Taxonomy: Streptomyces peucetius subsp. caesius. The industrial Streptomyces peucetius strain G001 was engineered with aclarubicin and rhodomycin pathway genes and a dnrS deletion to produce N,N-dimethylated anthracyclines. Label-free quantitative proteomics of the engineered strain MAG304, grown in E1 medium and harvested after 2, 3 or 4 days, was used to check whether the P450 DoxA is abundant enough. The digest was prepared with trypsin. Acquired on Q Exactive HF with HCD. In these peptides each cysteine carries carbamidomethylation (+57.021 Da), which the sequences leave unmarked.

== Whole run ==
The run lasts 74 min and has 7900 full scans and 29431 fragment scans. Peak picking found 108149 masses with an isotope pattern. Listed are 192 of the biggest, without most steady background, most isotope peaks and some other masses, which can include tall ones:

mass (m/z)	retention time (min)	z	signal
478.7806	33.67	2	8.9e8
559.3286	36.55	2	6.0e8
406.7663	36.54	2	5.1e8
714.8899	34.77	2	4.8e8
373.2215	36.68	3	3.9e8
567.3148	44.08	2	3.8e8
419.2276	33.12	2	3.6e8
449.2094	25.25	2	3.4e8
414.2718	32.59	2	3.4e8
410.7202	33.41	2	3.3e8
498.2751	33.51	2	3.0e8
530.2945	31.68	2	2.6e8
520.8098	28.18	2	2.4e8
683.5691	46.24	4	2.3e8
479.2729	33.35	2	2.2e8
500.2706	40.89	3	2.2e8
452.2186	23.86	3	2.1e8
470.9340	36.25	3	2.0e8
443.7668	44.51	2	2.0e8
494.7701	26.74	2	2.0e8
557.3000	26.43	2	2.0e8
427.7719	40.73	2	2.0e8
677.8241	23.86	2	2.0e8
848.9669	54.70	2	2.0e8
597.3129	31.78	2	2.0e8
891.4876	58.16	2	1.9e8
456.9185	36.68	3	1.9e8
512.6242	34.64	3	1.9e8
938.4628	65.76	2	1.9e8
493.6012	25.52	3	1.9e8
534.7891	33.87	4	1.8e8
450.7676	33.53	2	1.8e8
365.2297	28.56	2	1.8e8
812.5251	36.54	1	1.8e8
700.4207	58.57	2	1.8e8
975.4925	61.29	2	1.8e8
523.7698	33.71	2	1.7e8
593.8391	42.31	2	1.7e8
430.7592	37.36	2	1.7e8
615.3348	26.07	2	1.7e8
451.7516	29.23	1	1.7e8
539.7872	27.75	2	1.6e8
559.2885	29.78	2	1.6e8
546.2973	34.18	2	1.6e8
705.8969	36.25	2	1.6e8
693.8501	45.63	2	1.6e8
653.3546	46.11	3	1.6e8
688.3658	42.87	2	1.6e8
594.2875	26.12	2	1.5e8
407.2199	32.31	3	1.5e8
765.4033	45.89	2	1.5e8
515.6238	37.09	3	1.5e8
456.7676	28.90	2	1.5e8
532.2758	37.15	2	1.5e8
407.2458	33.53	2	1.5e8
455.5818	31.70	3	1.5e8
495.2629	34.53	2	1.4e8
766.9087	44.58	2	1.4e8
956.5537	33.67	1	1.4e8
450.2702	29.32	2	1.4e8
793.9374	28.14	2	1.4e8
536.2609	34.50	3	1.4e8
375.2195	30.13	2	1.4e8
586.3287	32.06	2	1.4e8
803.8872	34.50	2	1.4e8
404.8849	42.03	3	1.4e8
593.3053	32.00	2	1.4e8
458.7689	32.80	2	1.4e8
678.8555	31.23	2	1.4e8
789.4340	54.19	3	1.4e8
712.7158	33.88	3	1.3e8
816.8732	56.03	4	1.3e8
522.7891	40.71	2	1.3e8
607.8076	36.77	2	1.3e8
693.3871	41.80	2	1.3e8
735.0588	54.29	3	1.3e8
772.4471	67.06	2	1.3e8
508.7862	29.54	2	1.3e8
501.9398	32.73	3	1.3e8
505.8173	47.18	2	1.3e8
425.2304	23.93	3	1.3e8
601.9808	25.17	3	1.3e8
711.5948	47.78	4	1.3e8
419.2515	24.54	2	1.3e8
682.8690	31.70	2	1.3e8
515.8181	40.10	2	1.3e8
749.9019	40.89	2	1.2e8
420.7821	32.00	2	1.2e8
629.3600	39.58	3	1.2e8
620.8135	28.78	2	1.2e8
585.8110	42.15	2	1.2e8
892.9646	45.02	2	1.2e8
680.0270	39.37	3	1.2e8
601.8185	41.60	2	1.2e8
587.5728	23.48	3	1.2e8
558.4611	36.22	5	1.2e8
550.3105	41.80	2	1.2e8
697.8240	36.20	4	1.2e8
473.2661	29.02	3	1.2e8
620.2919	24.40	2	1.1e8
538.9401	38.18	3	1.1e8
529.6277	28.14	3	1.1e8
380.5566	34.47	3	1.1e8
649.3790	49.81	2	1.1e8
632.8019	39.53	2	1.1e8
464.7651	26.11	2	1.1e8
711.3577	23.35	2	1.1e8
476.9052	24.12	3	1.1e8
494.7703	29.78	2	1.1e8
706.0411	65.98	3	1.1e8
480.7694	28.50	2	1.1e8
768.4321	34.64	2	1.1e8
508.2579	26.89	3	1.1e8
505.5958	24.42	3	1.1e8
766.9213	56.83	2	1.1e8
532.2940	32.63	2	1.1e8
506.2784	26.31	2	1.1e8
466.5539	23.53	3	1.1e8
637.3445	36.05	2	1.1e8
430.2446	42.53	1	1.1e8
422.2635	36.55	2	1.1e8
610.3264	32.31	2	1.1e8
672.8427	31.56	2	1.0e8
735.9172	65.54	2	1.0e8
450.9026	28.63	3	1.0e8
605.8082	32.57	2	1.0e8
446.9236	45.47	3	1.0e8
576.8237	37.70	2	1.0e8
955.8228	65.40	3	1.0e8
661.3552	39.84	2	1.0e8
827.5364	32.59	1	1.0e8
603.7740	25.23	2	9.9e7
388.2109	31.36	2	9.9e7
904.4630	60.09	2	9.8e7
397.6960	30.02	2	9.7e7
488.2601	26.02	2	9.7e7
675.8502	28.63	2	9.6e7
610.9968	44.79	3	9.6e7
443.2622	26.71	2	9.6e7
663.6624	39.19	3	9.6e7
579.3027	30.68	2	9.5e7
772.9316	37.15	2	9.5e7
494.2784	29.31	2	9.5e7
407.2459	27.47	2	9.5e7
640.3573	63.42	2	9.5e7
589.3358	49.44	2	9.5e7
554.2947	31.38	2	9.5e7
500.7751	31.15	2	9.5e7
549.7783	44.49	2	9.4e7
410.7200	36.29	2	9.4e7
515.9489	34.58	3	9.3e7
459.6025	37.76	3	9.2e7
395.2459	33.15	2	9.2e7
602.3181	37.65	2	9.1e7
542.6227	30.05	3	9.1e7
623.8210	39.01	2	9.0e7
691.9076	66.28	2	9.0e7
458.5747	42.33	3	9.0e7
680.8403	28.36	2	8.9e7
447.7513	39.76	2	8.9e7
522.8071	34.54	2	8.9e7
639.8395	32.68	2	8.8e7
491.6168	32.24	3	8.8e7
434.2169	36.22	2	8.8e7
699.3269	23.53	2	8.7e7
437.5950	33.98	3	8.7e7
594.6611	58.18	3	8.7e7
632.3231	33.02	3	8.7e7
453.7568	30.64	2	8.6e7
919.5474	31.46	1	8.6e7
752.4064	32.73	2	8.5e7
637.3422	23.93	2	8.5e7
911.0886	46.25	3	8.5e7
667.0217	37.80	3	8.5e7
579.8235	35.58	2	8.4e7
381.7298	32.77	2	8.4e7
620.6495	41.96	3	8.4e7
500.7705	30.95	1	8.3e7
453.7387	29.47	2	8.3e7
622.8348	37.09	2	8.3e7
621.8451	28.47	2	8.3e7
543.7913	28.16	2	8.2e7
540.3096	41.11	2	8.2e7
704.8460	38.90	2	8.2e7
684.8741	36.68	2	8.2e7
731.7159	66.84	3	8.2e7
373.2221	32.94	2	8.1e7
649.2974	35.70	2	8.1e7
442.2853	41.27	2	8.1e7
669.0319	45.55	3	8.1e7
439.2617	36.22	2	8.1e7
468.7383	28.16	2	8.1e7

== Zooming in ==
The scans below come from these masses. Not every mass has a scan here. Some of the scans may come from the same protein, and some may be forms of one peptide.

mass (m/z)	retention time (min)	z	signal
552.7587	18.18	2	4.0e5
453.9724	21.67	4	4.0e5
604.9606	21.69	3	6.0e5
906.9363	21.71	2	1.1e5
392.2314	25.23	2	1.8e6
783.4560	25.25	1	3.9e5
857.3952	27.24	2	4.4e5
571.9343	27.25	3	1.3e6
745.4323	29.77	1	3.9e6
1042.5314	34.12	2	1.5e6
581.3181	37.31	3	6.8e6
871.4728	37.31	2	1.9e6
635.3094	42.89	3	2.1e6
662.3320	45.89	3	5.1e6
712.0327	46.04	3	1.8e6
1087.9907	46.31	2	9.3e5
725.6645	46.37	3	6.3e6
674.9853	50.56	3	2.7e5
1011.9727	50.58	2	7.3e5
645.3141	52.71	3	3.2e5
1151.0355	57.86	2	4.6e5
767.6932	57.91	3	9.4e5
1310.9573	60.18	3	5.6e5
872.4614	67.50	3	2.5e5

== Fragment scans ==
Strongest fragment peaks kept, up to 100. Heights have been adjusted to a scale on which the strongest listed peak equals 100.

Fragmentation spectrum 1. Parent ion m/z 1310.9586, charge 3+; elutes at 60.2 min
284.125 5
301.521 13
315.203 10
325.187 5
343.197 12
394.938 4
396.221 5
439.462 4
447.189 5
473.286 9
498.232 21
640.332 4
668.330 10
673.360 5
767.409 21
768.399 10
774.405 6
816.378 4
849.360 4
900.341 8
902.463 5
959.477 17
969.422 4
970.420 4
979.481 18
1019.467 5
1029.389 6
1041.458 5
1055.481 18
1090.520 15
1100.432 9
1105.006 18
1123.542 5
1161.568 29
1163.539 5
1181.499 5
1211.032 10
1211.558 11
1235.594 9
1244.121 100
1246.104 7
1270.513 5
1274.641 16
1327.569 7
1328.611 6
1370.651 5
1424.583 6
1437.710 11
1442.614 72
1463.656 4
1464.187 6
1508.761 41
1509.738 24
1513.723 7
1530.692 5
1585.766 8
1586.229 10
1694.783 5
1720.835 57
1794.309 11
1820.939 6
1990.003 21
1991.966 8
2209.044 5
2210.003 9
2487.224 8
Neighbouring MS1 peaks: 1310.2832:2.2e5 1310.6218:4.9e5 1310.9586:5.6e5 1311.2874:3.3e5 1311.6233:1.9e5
Assignments:
y4: 473.286
y6 +AE: 673.360
y7 +T: 774.405
y8 +Q: 902.463
y9 +G: 959.477
y10 +M: 1090.520
y11 +A: 1161.568
y12 +I: 1274.641
y13 +Y: 1437.710
y14 +A: 1508.761
y16 +PD: 1720.835
y19 +GLV: 1990.003
y23: 2487.224
y23 2+: 1244.121
y27 2+: 1513.723
y29 2+ +GS: 1585.766
b4: 343.197
b9: 816.378
b13: 1327.569
b14 +D: 1442.614
b18 2+: 970.420
b20 2+ +GL: 1055.481
b21 +V: 2209.044
b21 2+: 1105.006
b23 2+ +PD: 1211.032
y23-NH3 2+: 1235.594
b4-H2O: 325.187
b5-H2O: 396.221
b14-H2O: 1424.583
a4: 315.203
internal PDA: 284.125
internal PDAY: 447.189
internal DPRE: 498.232
internal PREDGL: 668.330
Peptide: TAAVAESEGSTWHDPREDGLVPDAYIAMGQTAENLAR at M+2 (99%)

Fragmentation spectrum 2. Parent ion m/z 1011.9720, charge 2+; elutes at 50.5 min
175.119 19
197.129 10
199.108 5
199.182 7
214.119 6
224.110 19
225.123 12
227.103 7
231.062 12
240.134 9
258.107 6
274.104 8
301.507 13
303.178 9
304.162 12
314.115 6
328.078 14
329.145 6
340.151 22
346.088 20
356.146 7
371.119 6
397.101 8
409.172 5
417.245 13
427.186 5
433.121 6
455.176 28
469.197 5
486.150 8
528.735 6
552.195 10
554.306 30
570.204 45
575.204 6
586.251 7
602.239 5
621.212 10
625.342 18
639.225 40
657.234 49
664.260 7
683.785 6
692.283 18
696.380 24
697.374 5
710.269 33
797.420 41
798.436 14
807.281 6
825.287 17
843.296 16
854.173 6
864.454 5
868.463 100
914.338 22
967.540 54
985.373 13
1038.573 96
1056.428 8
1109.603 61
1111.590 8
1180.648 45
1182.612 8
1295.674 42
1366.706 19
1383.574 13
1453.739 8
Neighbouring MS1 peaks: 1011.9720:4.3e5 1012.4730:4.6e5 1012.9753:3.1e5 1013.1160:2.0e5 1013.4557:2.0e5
Assignments:
y1 +R: 175.119
y2 +E: 304.162
y3 +L: 417.245
y4 +H: 554.306
y5 +A: 625.342
y6 +A: 696.380
y7 +T: 797.420
y8 +A: 868.463
y9 +V: 967.540
y10 +A: 1038.573
y11 +A: 1109.603
y12 +A: 1180.648
y13 +D: 1295.674
y14 +A: 1366.706
y15 +S: 1453.739
b2 +(-17.03)-QL: 225.123
b3 +D: 340.151
b4 +D: 455.176
b5 +D: 570.204
b6 +S: 657.234
b8 +AD: 843.296
b9 +A: 914.338
b10 +A: 985.373
b5-H2O: 552.195
b6-H2O: 639.225
b7-H2O: 710.269
b8-H2O: 825.287
a2: 197.129
a4: 427.186
internal AAA: 214.119
internal DD: 231.062
internal ADA: 258.107
internal DSA: 274.104
internal ADAA: 329.145
internal DDD: 346.088
internal DDDS: 433.121
Peptide: (-17.03)-QLDDDSADAAAVATAAHLER (99%)

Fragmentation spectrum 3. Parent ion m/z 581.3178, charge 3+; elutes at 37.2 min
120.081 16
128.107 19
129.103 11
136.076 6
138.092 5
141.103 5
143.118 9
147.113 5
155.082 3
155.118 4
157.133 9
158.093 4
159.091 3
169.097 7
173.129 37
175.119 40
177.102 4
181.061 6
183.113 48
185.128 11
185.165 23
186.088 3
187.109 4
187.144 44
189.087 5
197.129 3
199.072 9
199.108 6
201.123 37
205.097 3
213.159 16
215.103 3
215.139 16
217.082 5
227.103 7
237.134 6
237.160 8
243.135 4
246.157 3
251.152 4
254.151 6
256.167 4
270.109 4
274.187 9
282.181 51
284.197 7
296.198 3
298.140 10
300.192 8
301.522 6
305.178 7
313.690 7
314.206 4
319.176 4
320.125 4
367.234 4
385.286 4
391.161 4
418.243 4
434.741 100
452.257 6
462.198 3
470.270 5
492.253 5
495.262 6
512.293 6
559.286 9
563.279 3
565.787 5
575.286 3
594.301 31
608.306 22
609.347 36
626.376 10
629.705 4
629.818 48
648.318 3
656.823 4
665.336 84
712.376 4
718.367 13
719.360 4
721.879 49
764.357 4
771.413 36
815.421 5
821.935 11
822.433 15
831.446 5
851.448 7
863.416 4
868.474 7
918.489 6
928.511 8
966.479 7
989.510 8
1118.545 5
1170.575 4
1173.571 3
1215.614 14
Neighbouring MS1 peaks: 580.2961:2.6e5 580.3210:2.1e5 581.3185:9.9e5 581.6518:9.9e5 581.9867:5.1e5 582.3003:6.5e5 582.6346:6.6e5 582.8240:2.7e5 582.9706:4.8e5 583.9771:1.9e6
Assignments:
y1 +R: 175.119
y5: 626.376
y5 2+: 313.690
y8 +GGQ: 868.474
y8 2+: 434.741
y9 2+ +D: 492.253
y10 2+ +F: 565.787
y11 2+ +G: 594.301
y12 2+ +A: 629.818
y13 2+ +A: 665.336
y14 2+ +I: 721.879
y15 2+ +V: 771.413
y16 2+ +T: 821.935
b2 +VT: 201.123
b3 +V: 300.192
y1-NH3: 158.093
y4-NH3: 512.293
y5-NH3: 609.347
y5-NH3 2+: 305.178
y8-NH3: 851.448
y9-NH3: 966.479
y11-NH3: 1170.575
y13-NH3 2+: 656.823
b2-H2O: 183.113
b3-H2O: 282.181
a2: 173.129
internal IA-CO: 157.133
internal GF-CO: 177.102
internal IA: 185.128
internal VI-CO: 185.165
internal GQ: 186.088
internal PT: 199.108
internal GF: 205.097
internal VI: 213.159
internal IAA: 256.167
internal VIA: 284.197
internal TVI-H2O: 296.198
internal TVI: 314.206
internal GFD: 320.125
internal AGFD: 391.161
immonium F: 120.081
y16 2+ 13C: 822.433
Peptide: VTVIAAGFDGGQPPTRR (99%)

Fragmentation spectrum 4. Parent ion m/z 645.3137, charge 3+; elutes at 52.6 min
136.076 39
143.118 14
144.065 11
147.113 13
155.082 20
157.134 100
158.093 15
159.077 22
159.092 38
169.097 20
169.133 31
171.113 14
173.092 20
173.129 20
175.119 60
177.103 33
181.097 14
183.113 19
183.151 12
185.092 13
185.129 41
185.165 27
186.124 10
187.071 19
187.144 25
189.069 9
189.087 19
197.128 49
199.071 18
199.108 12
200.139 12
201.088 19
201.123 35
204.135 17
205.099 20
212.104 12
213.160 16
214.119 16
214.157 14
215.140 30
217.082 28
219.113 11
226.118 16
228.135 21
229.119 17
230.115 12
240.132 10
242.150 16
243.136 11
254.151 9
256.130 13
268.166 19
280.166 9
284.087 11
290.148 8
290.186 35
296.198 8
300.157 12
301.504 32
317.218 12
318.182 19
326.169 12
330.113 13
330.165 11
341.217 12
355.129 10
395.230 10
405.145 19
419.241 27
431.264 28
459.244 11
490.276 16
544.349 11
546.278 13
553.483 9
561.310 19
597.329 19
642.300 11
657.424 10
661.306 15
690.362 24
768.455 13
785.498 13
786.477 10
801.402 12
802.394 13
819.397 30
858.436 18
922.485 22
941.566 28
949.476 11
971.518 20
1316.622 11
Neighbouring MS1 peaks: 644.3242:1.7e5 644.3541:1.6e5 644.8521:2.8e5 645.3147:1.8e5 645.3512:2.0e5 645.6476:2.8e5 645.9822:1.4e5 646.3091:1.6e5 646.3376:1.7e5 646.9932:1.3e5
Assignments: nothing assigned
Peptide: no reliable match
Part of the spectrum fits: DTMGVQLINLGK, charge 2, m/z 644.85; its peaks: y1 147.113, y2 204.135, b2 217.082, y3 317.218, b4 405.145, y4 431.264, y5 544.349, b8 858.436

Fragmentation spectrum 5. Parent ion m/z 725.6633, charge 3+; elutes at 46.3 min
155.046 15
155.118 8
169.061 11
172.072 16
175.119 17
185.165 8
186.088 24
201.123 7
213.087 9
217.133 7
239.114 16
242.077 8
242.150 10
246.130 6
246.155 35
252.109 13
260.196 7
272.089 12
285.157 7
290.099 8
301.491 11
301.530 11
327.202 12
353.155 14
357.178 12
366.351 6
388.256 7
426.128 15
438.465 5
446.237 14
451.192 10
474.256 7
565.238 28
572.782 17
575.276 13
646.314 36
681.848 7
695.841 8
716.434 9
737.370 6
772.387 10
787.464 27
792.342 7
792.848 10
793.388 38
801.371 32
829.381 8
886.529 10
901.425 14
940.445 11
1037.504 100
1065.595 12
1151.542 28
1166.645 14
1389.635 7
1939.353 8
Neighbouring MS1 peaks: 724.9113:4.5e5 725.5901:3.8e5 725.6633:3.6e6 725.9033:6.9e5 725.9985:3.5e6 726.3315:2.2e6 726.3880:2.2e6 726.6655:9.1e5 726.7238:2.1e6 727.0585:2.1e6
Assignments:
y1 +R: 175.119
y2 +A: 246.155
y4 +AE: 446.237
y5 +E: 575.276
y6 +A: 646.314
y7 +F: 793.388
y8 +F: 940.445
y9 +P: 1037.504
y10 +N: 1151.542
y12 +TH: 1389.635
y14 2+ +PD: 801.371
y16 2+ +SL: 901.425
b2 +GN: 172.072
y14-NH3 2+: 792.848
b2-NH3: 155.046
b3-NH3: 242.077
b15-NH3 2+: 792.342
internal SL: 201.123
internal PD: 213.087
internal TH: 239.114
internal HN: 252.109
internal SDS-H2O: 272.089
internal SDS: 290.099
internal THN: 353.155
internal PDTH: 451.192
internal PDTHN: 565.238
Peptide: GNSDSLPDTHNPFFAEAEAR (99%)
Probably mixed in: KGETEQVEKDFVAATGVQLK, charge 3, m/z 726.39; its peaks: y2 260.196, y3 388.256, y7 716.434, b7 772.387, y8 787.464, y9 886.529

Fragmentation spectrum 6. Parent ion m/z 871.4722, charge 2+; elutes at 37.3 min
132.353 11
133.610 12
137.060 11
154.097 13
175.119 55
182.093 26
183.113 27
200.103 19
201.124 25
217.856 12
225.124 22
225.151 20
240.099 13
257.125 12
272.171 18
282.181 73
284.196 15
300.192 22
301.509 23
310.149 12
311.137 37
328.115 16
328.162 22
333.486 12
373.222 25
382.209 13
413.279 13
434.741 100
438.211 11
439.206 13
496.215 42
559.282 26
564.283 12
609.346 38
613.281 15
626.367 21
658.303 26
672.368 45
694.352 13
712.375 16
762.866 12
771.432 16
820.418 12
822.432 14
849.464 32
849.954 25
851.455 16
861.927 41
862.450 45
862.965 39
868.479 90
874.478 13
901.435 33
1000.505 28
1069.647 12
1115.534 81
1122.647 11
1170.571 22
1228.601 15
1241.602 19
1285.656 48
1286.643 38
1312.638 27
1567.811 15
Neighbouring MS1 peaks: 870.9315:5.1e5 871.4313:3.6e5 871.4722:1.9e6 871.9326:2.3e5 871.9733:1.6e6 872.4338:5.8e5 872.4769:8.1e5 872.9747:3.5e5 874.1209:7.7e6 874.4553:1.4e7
The same neutral mass as scan 3, in a different charge state and at about the same time. Shared peaks include scan 3's b2, b3, y1, y5, y8 and y8 2+.
Assignments:
y1 +R: 175.119
y5: 626.367
y8 +GGQ: 868.479
y8 2+: 434.741
b2 +VT: 201.124
b3 +V: 300.192
b4 +I: 413.279
b9: 874.478
b16: 1567.811
y5-NH3: 609.346
y8-NH3: 851.455
y11-NH3: 1170.571
y12-NH3: 1241.602
y13-NH3: 1312.638
b2-H2O: 183.113
b3-H2O: 282.181
prec-H2O 2+: 862.450
prec-NH3 2+: 862.965
internal VIA: 284.196
Peptide: VTVIAAGFDGGQPPTRR (90%)
Probably mixed in: QAQQGIDVNDLGETPR, charge 2, m/z 870.93; its peaks: b2 200.103, y2 272.171, b3 328.162, y3 373.222, y5 559.282, y6 672.368, y8 901.435, y9 1000.505, y10 1115.534

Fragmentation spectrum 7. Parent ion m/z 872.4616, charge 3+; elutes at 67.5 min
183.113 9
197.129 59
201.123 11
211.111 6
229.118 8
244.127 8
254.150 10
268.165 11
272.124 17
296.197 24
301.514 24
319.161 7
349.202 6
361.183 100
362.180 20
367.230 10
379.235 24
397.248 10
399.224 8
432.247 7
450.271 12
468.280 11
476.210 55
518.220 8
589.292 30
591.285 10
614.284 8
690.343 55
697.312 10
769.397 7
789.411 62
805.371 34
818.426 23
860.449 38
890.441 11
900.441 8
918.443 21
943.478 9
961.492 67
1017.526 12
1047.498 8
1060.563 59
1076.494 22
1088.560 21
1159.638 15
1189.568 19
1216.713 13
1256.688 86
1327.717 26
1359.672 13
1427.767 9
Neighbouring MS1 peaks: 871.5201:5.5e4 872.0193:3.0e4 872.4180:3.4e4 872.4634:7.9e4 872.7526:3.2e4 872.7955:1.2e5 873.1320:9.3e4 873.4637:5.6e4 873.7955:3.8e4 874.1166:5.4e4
Assignments:
y3 +GER: 361.183
y4 +N(+0.98): 476.210
y5 +L: 589.292
y6 +T: 690.343
y7 +V: 789.411
y8 +A: 860.449
y9 +T: 961.492
y10 +V: 1060.563
y11 +V: 1159.638
y12 +P: 1256.688
y13 +A: 1327.717
b3 +AAE: 272.124
b7: 614.284
b11: 1076.494
b12 +L: 1189.568
b14 +VA: 1359.672
y9-H2O: 943.478
b8-H2O: 697.312
a3: 244.127
internal VT-H2O: 183.113
internal PV: 197.129
internal VT: 201.123
internal DL: 229.118
internal VAP: 268.165
internal PVV: 296.197
internal PVVT: 397.248
internal DLVA: 399.224
internal PVVTA: 468.280
Peptide: AAEPGTSTFVDLVAPVVTAVTLN(+0.98)GER (99%)

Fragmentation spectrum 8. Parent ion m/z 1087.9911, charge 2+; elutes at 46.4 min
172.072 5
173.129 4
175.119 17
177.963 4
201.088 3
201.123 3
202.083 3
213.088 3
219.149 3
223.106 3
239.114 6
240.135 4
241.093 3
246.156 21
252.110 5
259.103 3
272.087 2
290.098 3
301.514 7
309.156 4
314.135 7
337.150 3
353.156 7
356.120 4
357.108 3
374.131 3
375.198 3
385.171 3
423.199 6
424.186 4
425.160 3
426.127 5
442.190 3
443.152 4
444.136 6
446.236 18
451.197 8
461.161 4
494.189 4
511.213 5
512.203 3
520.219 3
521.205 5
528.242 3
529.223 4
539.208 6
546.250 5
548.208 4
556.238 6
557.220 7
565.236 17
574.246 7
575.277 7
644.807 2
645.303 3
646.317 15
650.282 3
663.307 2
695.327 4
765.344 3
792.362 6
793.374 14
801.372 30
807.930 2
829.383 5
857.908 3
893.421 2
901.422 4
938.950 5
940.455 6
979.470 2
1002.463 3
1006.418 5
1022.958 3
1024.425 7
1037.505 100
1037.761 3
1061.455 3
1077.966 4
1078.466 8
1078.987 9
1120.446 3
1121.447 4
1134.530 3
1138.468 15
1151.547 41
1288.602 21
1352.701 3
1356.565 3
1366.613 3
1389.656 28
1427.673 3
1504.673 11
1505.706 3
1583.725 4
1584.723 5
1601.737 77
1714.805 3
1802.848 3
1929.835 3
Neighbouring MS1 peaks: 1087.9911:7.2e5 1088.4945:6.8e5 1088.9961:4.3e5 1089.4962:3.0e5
Same neutral mass as scan 5, at another charge and at about the same time. The peaks in common include that scan's y6, y7, y8, y9, y10, y12, y14 2+ and y16 2+.
Assignments:
y1 +R: 175.119
y2 +A: 246.156
y3 +E: 375.198
y4 +A: 446.236
y5 +E: 575.277
y6 +A: 646.317
y7 +F: 793.374
y8 +F: 940.455
y9 +P: 1037.505
y10 +N: 1151.547
y11 +H: 1288.602
y11 2+: 644.807
y12 +T: 1389.656
y12 2+: 695.327
y13 +D: 1504.673
y14 +P: 1601.737
y14 2+: 801.372
y15 +L: 1714.805
y15 2+: 857.908
y16 2+ +S: 901.422
y18 2+ +SD: 1002.463
b2 +GN: 172.072
b3 +S: 259.103
b4 +D: 374.131
b5 +S: 461.161
b6 +L: 574.246
b10: 1024.425
b11 +N: 1138.468
b14 2+ +PFF: 765.344
b18: 1929.835
y10-NH3: 1134.530
y14-H2O: 1583.725
y14-NH3: 1584.723
y14-H2O 2+: 792.362
b3-H2O: 241.093
b4-H2O: 356.120
b4-NH3: 357.108
b5-H2O: 443.152
b5-NH3: 444.136
b6-H2O: 556.238
b6-NH3: 557.220
b10-H2O: 1006.418
b11-H2O: 1120.446
b11-NH3: 1121.447
a6: 546.250
prec-H2O 2+: 1078.987
internal SL-CO: 173.129
internal AE: 201.088
internal SL: 201.123
internal NS: 202.083
internal PD: 213.088
internal TH: 239.114
internal HN: 252.110
internal SDS-H2O: 272.087
internal SDS: 290.098
internal PDT: 314.135
internal THN: 353.156
internal PDTH: 451.197
internal PDTHN: 565.236
y11 2+ 13C: 645.303
Peptide: GNSDSLPDTHNPFFAEAEAR (99%)

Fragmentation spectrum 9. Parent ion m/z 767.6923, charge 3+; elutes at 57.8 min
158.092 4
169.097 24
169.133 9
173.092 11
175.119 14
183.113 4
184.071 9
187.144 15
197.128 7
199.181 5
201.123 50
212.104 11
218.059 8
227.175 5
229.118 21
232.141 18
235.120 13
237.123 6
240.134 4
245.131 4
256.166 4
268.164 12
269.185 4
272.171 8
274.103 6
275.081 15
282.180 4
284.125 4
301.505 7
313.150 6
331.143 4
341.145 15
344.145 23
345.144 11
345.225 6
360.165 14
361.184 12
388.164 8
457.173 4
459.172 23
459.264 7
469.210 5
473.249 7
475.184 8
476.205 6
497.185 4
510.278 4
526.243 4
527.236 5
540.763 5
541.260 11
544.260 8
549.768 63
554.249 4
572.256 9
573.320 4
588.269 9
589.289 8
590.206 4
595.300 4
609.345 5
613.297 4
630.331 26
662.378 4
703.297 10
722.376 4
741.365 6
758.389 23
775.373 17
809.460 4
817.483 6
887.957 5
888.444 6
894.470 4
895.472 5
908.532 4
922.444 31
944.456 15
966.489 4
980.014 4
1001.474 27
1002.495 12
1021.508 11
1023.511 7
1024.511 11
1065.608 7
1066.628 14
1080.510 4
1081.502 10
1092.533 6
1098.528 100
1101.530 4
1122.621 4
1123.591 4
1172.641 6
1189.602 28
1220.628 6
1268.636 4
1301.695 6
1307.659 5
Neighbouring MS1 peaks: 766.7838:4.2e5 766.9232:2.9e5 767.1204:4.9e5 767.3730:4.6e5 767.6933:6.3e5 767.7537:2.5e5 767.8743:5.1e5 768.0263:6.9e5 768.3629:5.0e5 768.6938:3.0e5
Assignments:
y1 +R: 175.119
y2 +G: 232.141
y3 +L: 345.225
y4 +N: 459.264
y6 +GN: 630.331
y7 +Q: 758.389
y9 +GE: 944.456
y10 +G: 1001.474
y11 +P: 1098.528
y11 2+: 549.768
y13 +GL: 1268.636
b2 +DI: 229.118
b3 +D: 344.145
b4 +D: 459.172
b5 +L: 572.256
b6 +M: 703.297
y1-NH3: 158.092
y7-NH3: 741.365
y11-H2O: 1080.510
y11-NH3: 1081.502
y11-H2O 2+: 540.763
y11-NH3 2+: 541.260
b5-H2O: 554.249
a2: 201.123
a5: 544.260
internal PGG: 212.104
internal GC: 218.059
internal LM: 245.131
internal GLP: 268.164
internal GCG: 275.081
internal LGC: 331.143
internal PGGE: 341.145
internal LGCG: 388.164
internal DDLM: 475.184
Peptide: DIDDLMLGCGLPGGEQGNNLGR (99%)
Probably mixed in: ATGDPAVFWLDEGR, charge 2, m/z 767.37; its peaks: b2 173.092, y3 361.184, y6 775.373, y7 922.444, y8 1021.508, y10 1189.602

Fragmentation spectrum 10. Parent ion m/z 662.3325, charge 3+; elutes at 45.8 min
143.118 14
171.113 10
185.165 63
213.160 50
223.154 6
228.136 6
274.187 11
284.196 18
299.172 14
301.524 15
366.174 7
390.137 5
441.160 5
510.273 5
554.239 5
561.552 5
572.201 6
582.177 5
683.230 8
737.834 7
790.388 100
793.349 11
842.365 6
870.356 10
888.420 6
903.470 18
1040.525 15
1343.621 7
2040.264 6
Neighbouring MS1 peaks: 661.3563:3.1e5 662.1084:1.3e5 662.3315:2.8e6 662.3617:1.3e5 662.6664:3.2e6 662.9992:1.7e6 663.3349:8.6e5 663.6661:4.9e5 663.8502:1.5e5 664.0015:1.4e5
Assignments:
y7: 790.388
y8 +L: 903.470
y9 +H: 1040.525
y12 +GMD: 1343.621
y13 2+ +M: 737.834
b2 +IV: 213.160
b3 +A: 284.196
y14-NH3 2+: 793.349
a2: 185.165
internal VA-CO: 143.118
internal VA: 171.113
internal VQ: 228.136
internal AVQ: 299.172
Peptide: IVAVQMGMDHLPGCTVTR (90%)

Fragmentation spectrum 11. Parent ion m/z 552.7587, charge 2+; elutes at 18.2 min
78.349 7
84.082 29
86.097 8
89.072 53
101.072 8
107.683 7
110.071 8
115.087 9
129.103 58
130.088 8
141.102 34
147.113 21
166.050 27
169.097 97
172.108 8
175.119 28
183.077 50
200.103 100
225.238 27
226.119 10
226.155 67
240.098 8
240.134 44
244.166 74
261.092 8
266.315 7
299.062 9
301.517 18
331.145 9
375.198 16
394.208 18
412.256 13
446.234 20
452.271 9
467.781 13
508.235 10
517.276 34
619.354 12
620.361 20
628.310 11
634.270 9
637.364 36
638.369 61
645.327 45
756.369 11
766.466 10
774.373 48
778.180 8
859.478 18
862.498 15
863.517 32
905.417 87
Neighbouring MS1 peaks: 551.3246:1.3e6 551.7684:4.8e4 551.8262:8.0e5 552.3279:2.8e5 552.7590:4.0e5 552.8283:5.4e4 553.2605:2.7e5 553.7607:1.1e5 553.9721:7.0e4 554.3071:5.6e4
Assignments:
y1 +R: 175.119
y3 +AE: 375.198
y4 +A: 446.234
y5 +A: 517.276
y6 +Q: 645.327
y7 +E: 774.373
y8 +M: 905.417
b2 +AQ: 200.103
b3 +M: 331.145
y6-NH3: 628.310
y7-H2O: 756.369
y9-H2O 2+: 508.235
b2-NH3: 183.077
a2: 172.108
immonium Q: 101.072
Peptide: AQMEQAAAER (99%)

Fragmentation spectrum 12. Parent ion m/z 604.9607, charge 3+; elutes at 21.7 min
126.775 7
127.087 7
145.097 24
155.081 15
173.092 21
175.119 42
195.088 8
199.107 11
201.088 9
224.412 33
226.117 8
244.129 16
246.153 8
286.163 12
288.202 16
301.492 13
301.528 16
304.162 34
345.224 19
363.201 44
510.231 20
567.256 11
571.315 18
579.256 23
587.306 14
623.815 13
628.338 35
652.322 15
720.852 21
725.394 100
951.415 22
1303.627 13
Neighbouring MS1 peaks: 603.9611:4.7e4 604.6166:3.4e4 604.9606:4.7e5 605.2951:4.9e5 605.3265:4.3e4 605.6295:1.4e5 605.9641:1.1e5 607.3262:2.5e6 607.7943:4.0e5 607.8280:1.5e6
Assignments:
y1 +R: 175.119
y2 +I: 288.202
y3 +G: 345.224
y5 +PE: 571.315
y5 2+: 286.163
y6 +G: 628.338
y7 +P: 725.394
y7 2+: 363.201
y12 2+: 623.815
y13 +G: 1303.627
y13 2+: 652.322
y14 2+ +H: 720.852
b2 +TA: 173.092
b3 +A: 244.129
b5 +EH: 510.231
b6 +G: 567.256
b10: 951.415
b2-H2O: 155.081
b3-H2O: 226.117
a2: 145.097
internal HG: 195.088
internal PT: 199.107
internal AE: 201.088
Peptide: TAAEHGPTGEHPGPEGIR (99%)

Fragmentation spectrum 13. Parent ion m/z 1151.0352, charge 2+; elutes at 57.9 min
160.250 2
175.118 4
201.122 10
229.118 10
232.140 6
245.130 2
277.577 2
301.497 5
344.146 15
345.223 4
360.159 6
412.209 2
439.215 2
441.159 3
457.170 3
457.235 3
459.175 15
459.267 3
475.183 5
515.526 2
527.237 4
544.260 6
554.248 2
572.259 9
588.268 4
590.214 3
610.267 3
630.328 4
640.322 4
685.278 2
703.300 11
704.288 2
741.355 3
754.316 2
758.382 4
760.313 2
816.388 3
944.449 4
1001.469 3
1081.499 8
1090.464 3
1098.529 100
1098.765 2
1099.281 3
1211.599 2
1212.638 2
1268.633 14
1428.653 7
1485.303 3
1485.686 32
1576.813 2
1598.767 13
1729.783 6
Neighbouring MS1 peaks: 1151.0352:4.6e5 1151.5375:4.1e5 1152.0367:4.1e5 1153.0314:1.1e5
Same neutral mass as scan 9, at another charge and at about the same time. Recurring here: scan 9's y3, y4, y6, y7, y9, y10, y11 and y13.
Assignments:
y1 +R: 175.118
y2 +G: 232.140
y3 +L: 345.223
y4 +N: 459.267
y6 +GN: 630.328
y7 +Q: 758.382
y9 +GE: 944.449
y10 +G: 1001.469
y11 +P: 1098.529
y12 +L: 1211.599
y13 +G: 1268.633
y14 +C: 1428.653
y15 +G: 1485.686
y16 +L: 1598.767
y17 +M: 1729.783
b2 +DI: 229.118
b3 +D: 344.146
b4 +D: 459.175
b5 +L: 572.259
b6 +M: 703.300
b7 +L: 816.388
b10 +GCG: 1090.464
y7-NH3: 741.355
y11-NH3: 1081.499
b4-H2O: 441.159
b5-H2O: 554.248
b6-H2O: 685.278
a2: 201.122
a5: 544.260
internal LM: 245.130
internal DLM: 360.159
internal DDLM: 475.183
Peptide: DIDDLMLGCGLPGGEQGNNLGR (99%)

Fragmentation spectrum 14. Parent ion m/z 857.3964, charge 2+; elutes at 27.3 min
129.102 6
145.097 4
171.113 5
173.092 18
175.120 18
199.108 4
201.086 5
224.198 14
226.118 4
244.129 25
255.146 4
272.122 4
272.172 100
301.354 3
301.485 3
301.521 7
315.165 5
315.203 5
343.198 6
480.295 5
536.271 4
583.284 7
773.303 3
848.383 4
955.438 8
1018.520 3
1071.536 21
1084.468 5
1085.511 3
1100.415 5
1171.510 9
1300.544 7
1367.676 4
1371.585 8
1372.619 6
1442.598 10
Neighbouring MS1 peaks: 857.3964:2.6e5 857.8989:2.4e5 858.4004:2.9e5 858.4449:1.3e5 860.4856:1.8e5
Assignments:
y1 +R: 175.120
y2 +P: 272.172
y8: 955.438
y9 +E: 1084.468
y10 +S: 1171.510
y11 +E: 1300.544
y12 +A: 1371.585
b2 +TA: 173.092
b3 +A: 244.129
b4 +V: 343.198
b14: 1442.598
y2-NH3: 255.146
b3-H2O: 226.118
a2: 145.097
a4: 315.203
prec-H2O 2+: 848.383
internal AV: 171.113
internal AE: 201.086
Peptide: TAAVAESEGSTWHDPR (99%)

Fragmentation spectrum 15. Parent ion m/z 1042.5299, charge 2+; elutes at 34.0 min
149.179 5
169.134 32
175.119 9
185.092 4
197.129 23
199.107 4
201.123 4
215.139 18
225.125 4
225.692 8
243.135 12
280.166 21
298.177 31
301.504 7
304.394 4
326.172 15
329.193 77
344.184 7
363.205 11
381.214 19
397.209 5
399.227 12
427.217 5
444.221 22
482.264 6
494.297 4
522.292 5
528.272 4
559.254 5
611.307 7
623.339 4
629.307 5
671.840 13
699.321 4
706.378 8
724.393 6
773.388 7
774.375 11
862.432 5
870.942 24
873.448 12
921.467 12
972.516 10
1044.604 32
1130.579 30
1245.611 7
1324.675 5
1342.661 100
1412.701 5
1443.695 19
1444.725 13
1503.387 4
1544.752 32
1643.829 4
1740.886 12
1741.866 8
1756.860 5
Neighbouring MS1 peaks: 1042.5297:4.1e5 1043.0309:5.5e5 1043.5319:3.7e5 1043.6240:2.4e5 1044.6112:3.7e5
Assignments:
y1 +R: 175.119
y3 +GP: 329.193
y4 +D: 444.221
y5 +D: 559.254
y7 +SK: 774.375
y8 +V: 873.448
y9 +V: 972.516
y11 +GT: 1130.579
y12 +D: 1245.611
y13 +P: 1342.661
y13 2+: 671.840
y14 +T: 1443.695
y15 +T: 1544.752
y16 +V: 1643.829
y17 +P: 1740.886
y17 2+: 870.942
y18 2+ +T: 921.467
b2 +EI: 243.135
b3 +T: 344.184
y10-H2O 2+: 528.272
y13-H2O: 1324.675
y17-NH3 2+: 862.432
b2-H2O: 225.125
b3-H2O: 326.172
b5-H2O: 522.292
b6-H2O: 623.339
b7-H2O: 724.393
a2: 215.139
internal PV-CO: 169.134
internal PV: 197.129
internal TP: 199.107
internal VT: 201.123
internal TPV-H2O: 280.166
internal TPV: 298.177
internal TPVT: 399.227
internal PVTTPD: 611.307
Peptide: EITPVTTPDGTVVSKDDGPR (99%)

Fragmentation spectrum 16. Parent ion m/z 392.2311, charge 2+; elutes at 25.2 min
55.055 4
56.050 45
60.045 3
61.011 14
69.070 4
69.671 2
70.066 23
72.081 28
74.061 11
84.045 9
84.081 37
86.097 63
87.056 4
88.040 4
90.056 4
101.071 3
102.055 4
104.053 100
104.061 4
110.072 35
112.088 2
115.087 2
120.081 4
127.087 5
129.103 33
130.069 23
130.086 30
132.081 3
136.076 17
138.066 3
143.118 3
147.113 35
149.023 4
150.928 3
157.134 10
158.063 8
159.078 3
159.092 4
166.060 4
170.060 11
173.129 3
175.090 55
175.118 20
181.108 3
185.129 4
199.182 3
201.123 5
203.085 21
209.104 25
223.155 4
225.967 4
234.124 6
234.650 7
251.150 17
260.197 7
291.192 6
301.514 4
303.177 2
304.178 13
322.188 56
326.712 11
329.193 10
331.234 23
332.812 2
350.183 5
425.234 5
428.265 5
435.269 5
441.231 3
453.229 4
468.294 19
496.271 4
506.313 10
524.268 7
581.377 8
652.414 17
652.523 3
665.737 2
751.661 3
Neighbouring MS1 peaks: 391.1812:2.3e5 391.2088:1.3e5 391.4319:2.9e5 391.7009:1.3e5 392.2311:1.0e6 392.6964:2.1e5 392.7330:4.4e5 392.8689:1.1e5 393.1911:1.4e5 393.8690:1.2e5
Assignments:
y1 +K: 147.113
y2 +I: 260.197
y3 +A: 331.234
y4 +H: 468.294
y4 2+: 234.650
y5 +L: 581.377
y5 2+: 291.192
y6 +A: 652.414
y6 2+: 326.712
b2 +MA: 203.085
b4 +LH: 453.229
b5 +A: 524.268
y1-H2O: 129.103
y1-NH3: 130.086
a2: 175.090
a4: 425.234
a5: 496.271
internal AL-CO: 157.134
internal HA-CO: 181.108
internal AL: 185.129
internal HA: 209.104
internal LH-CO: 223.155
internal LH: 251.150
internal ALH: 322.188
internal LHAI: 435.269
immonium K-NH3: 84.081
immonium L/I: 86.097
immonium M: 104.053
immonium H: 110.072
Peptide: MALHAIK (99%)

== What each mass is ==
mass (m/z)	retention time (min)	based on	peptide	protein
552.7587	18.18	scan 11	AQMEQAAAER	-
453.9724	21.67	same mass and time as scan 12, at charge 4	TAAEHGPTGEHPGPEGIR	-
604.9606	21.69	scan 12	TAAEHGPTGEHPGPEGIR	-
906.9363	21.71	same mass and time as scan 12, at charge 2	TAAEHGPTGEHPGPEGIR	-
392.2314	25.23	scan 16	MALHAIK	Acetyl-CoA C-acetyltransferase (A0ABY6I6G3)
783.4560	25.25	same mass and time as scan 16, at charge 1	MALHAIK	Acetyl-CoA C-acetyltransferase (A0ABY6I6G3)
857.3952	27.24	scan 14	TAAVAESEGSTWHDPR	Acetyl-CoA C-acetyltransferase (A0ABY6I6G3)
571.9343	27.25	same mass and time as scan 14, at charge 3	TAAVAESEGSTWHDPR	Acetyl-CoA C-acetyltransferase (A0ABY6I6G3)
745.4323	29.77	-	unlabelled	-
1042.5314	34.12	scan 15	EITPVTTPDGTVVSKDDGPR	Acetyl-CoA C-acetyltransferase (A0ABY6I6G3)
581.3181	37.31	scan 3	VTVIAAGFDGGQPPTRR	-
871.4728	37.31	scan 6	VTVIAAGFDGGQPPTRR	-
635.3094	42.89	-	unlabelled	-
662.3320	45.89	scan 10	IVAVQMGMDHLPGCTVTR	Acetyl-CoA C-acetyltransferase (A0ABY6I6G3)
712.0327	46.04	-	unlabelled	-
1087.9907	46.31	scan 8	GNSDSLPDTHNPFFAEAEAR	Acetyl-CoA C-acetyltransferase (A0ABY6I6G3)
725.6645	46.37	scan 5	GNSDSLPDTHNPFFAEAEAR	Acetyl-CoA C-acetyltransferase (A0ABY6I6G3)
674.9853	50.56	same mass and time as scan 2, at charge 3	(-17.03)-QLDDDSADAAAVATAAHLER	-
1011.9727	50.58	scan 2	(-17.03)-QLDDDSADAAAVATAAHLER	-
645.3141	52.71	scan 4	unlabelled	-
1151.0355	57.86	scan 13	DIDDLMLGCGLPGGEQGNNLGR	Acetyl-CoA C-acetyltransferase (A0ABY6I6G3)
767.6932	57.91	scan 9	DIDDLMLGCGLPGGEQGNNLGR	Acetyl-CoA C-acetyltransferase (A0ABY6I6G3)
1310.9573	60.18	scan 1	TAAVAESEGSTWHDPREDGLVPDAYIAMGQTAENLAR at M+2	Acetyl-CoA C-acetyltransferase (A0ABY6I6G3)
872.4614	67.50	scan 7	AAEPGTSTFVDLVAPVVTAVTLN(+0.98)GER	-

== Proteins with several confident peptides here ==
- Scans 1, 5, 8, 9, 10, 13, 14, 15 and 16: 7 peptides of Acetyl-CoA C-acetyltransferase (OGH68_14165, A0ABY6I6G3). These scans cover residues 49-88, 99-105, 126-182 and 214-233 of its 406 residues.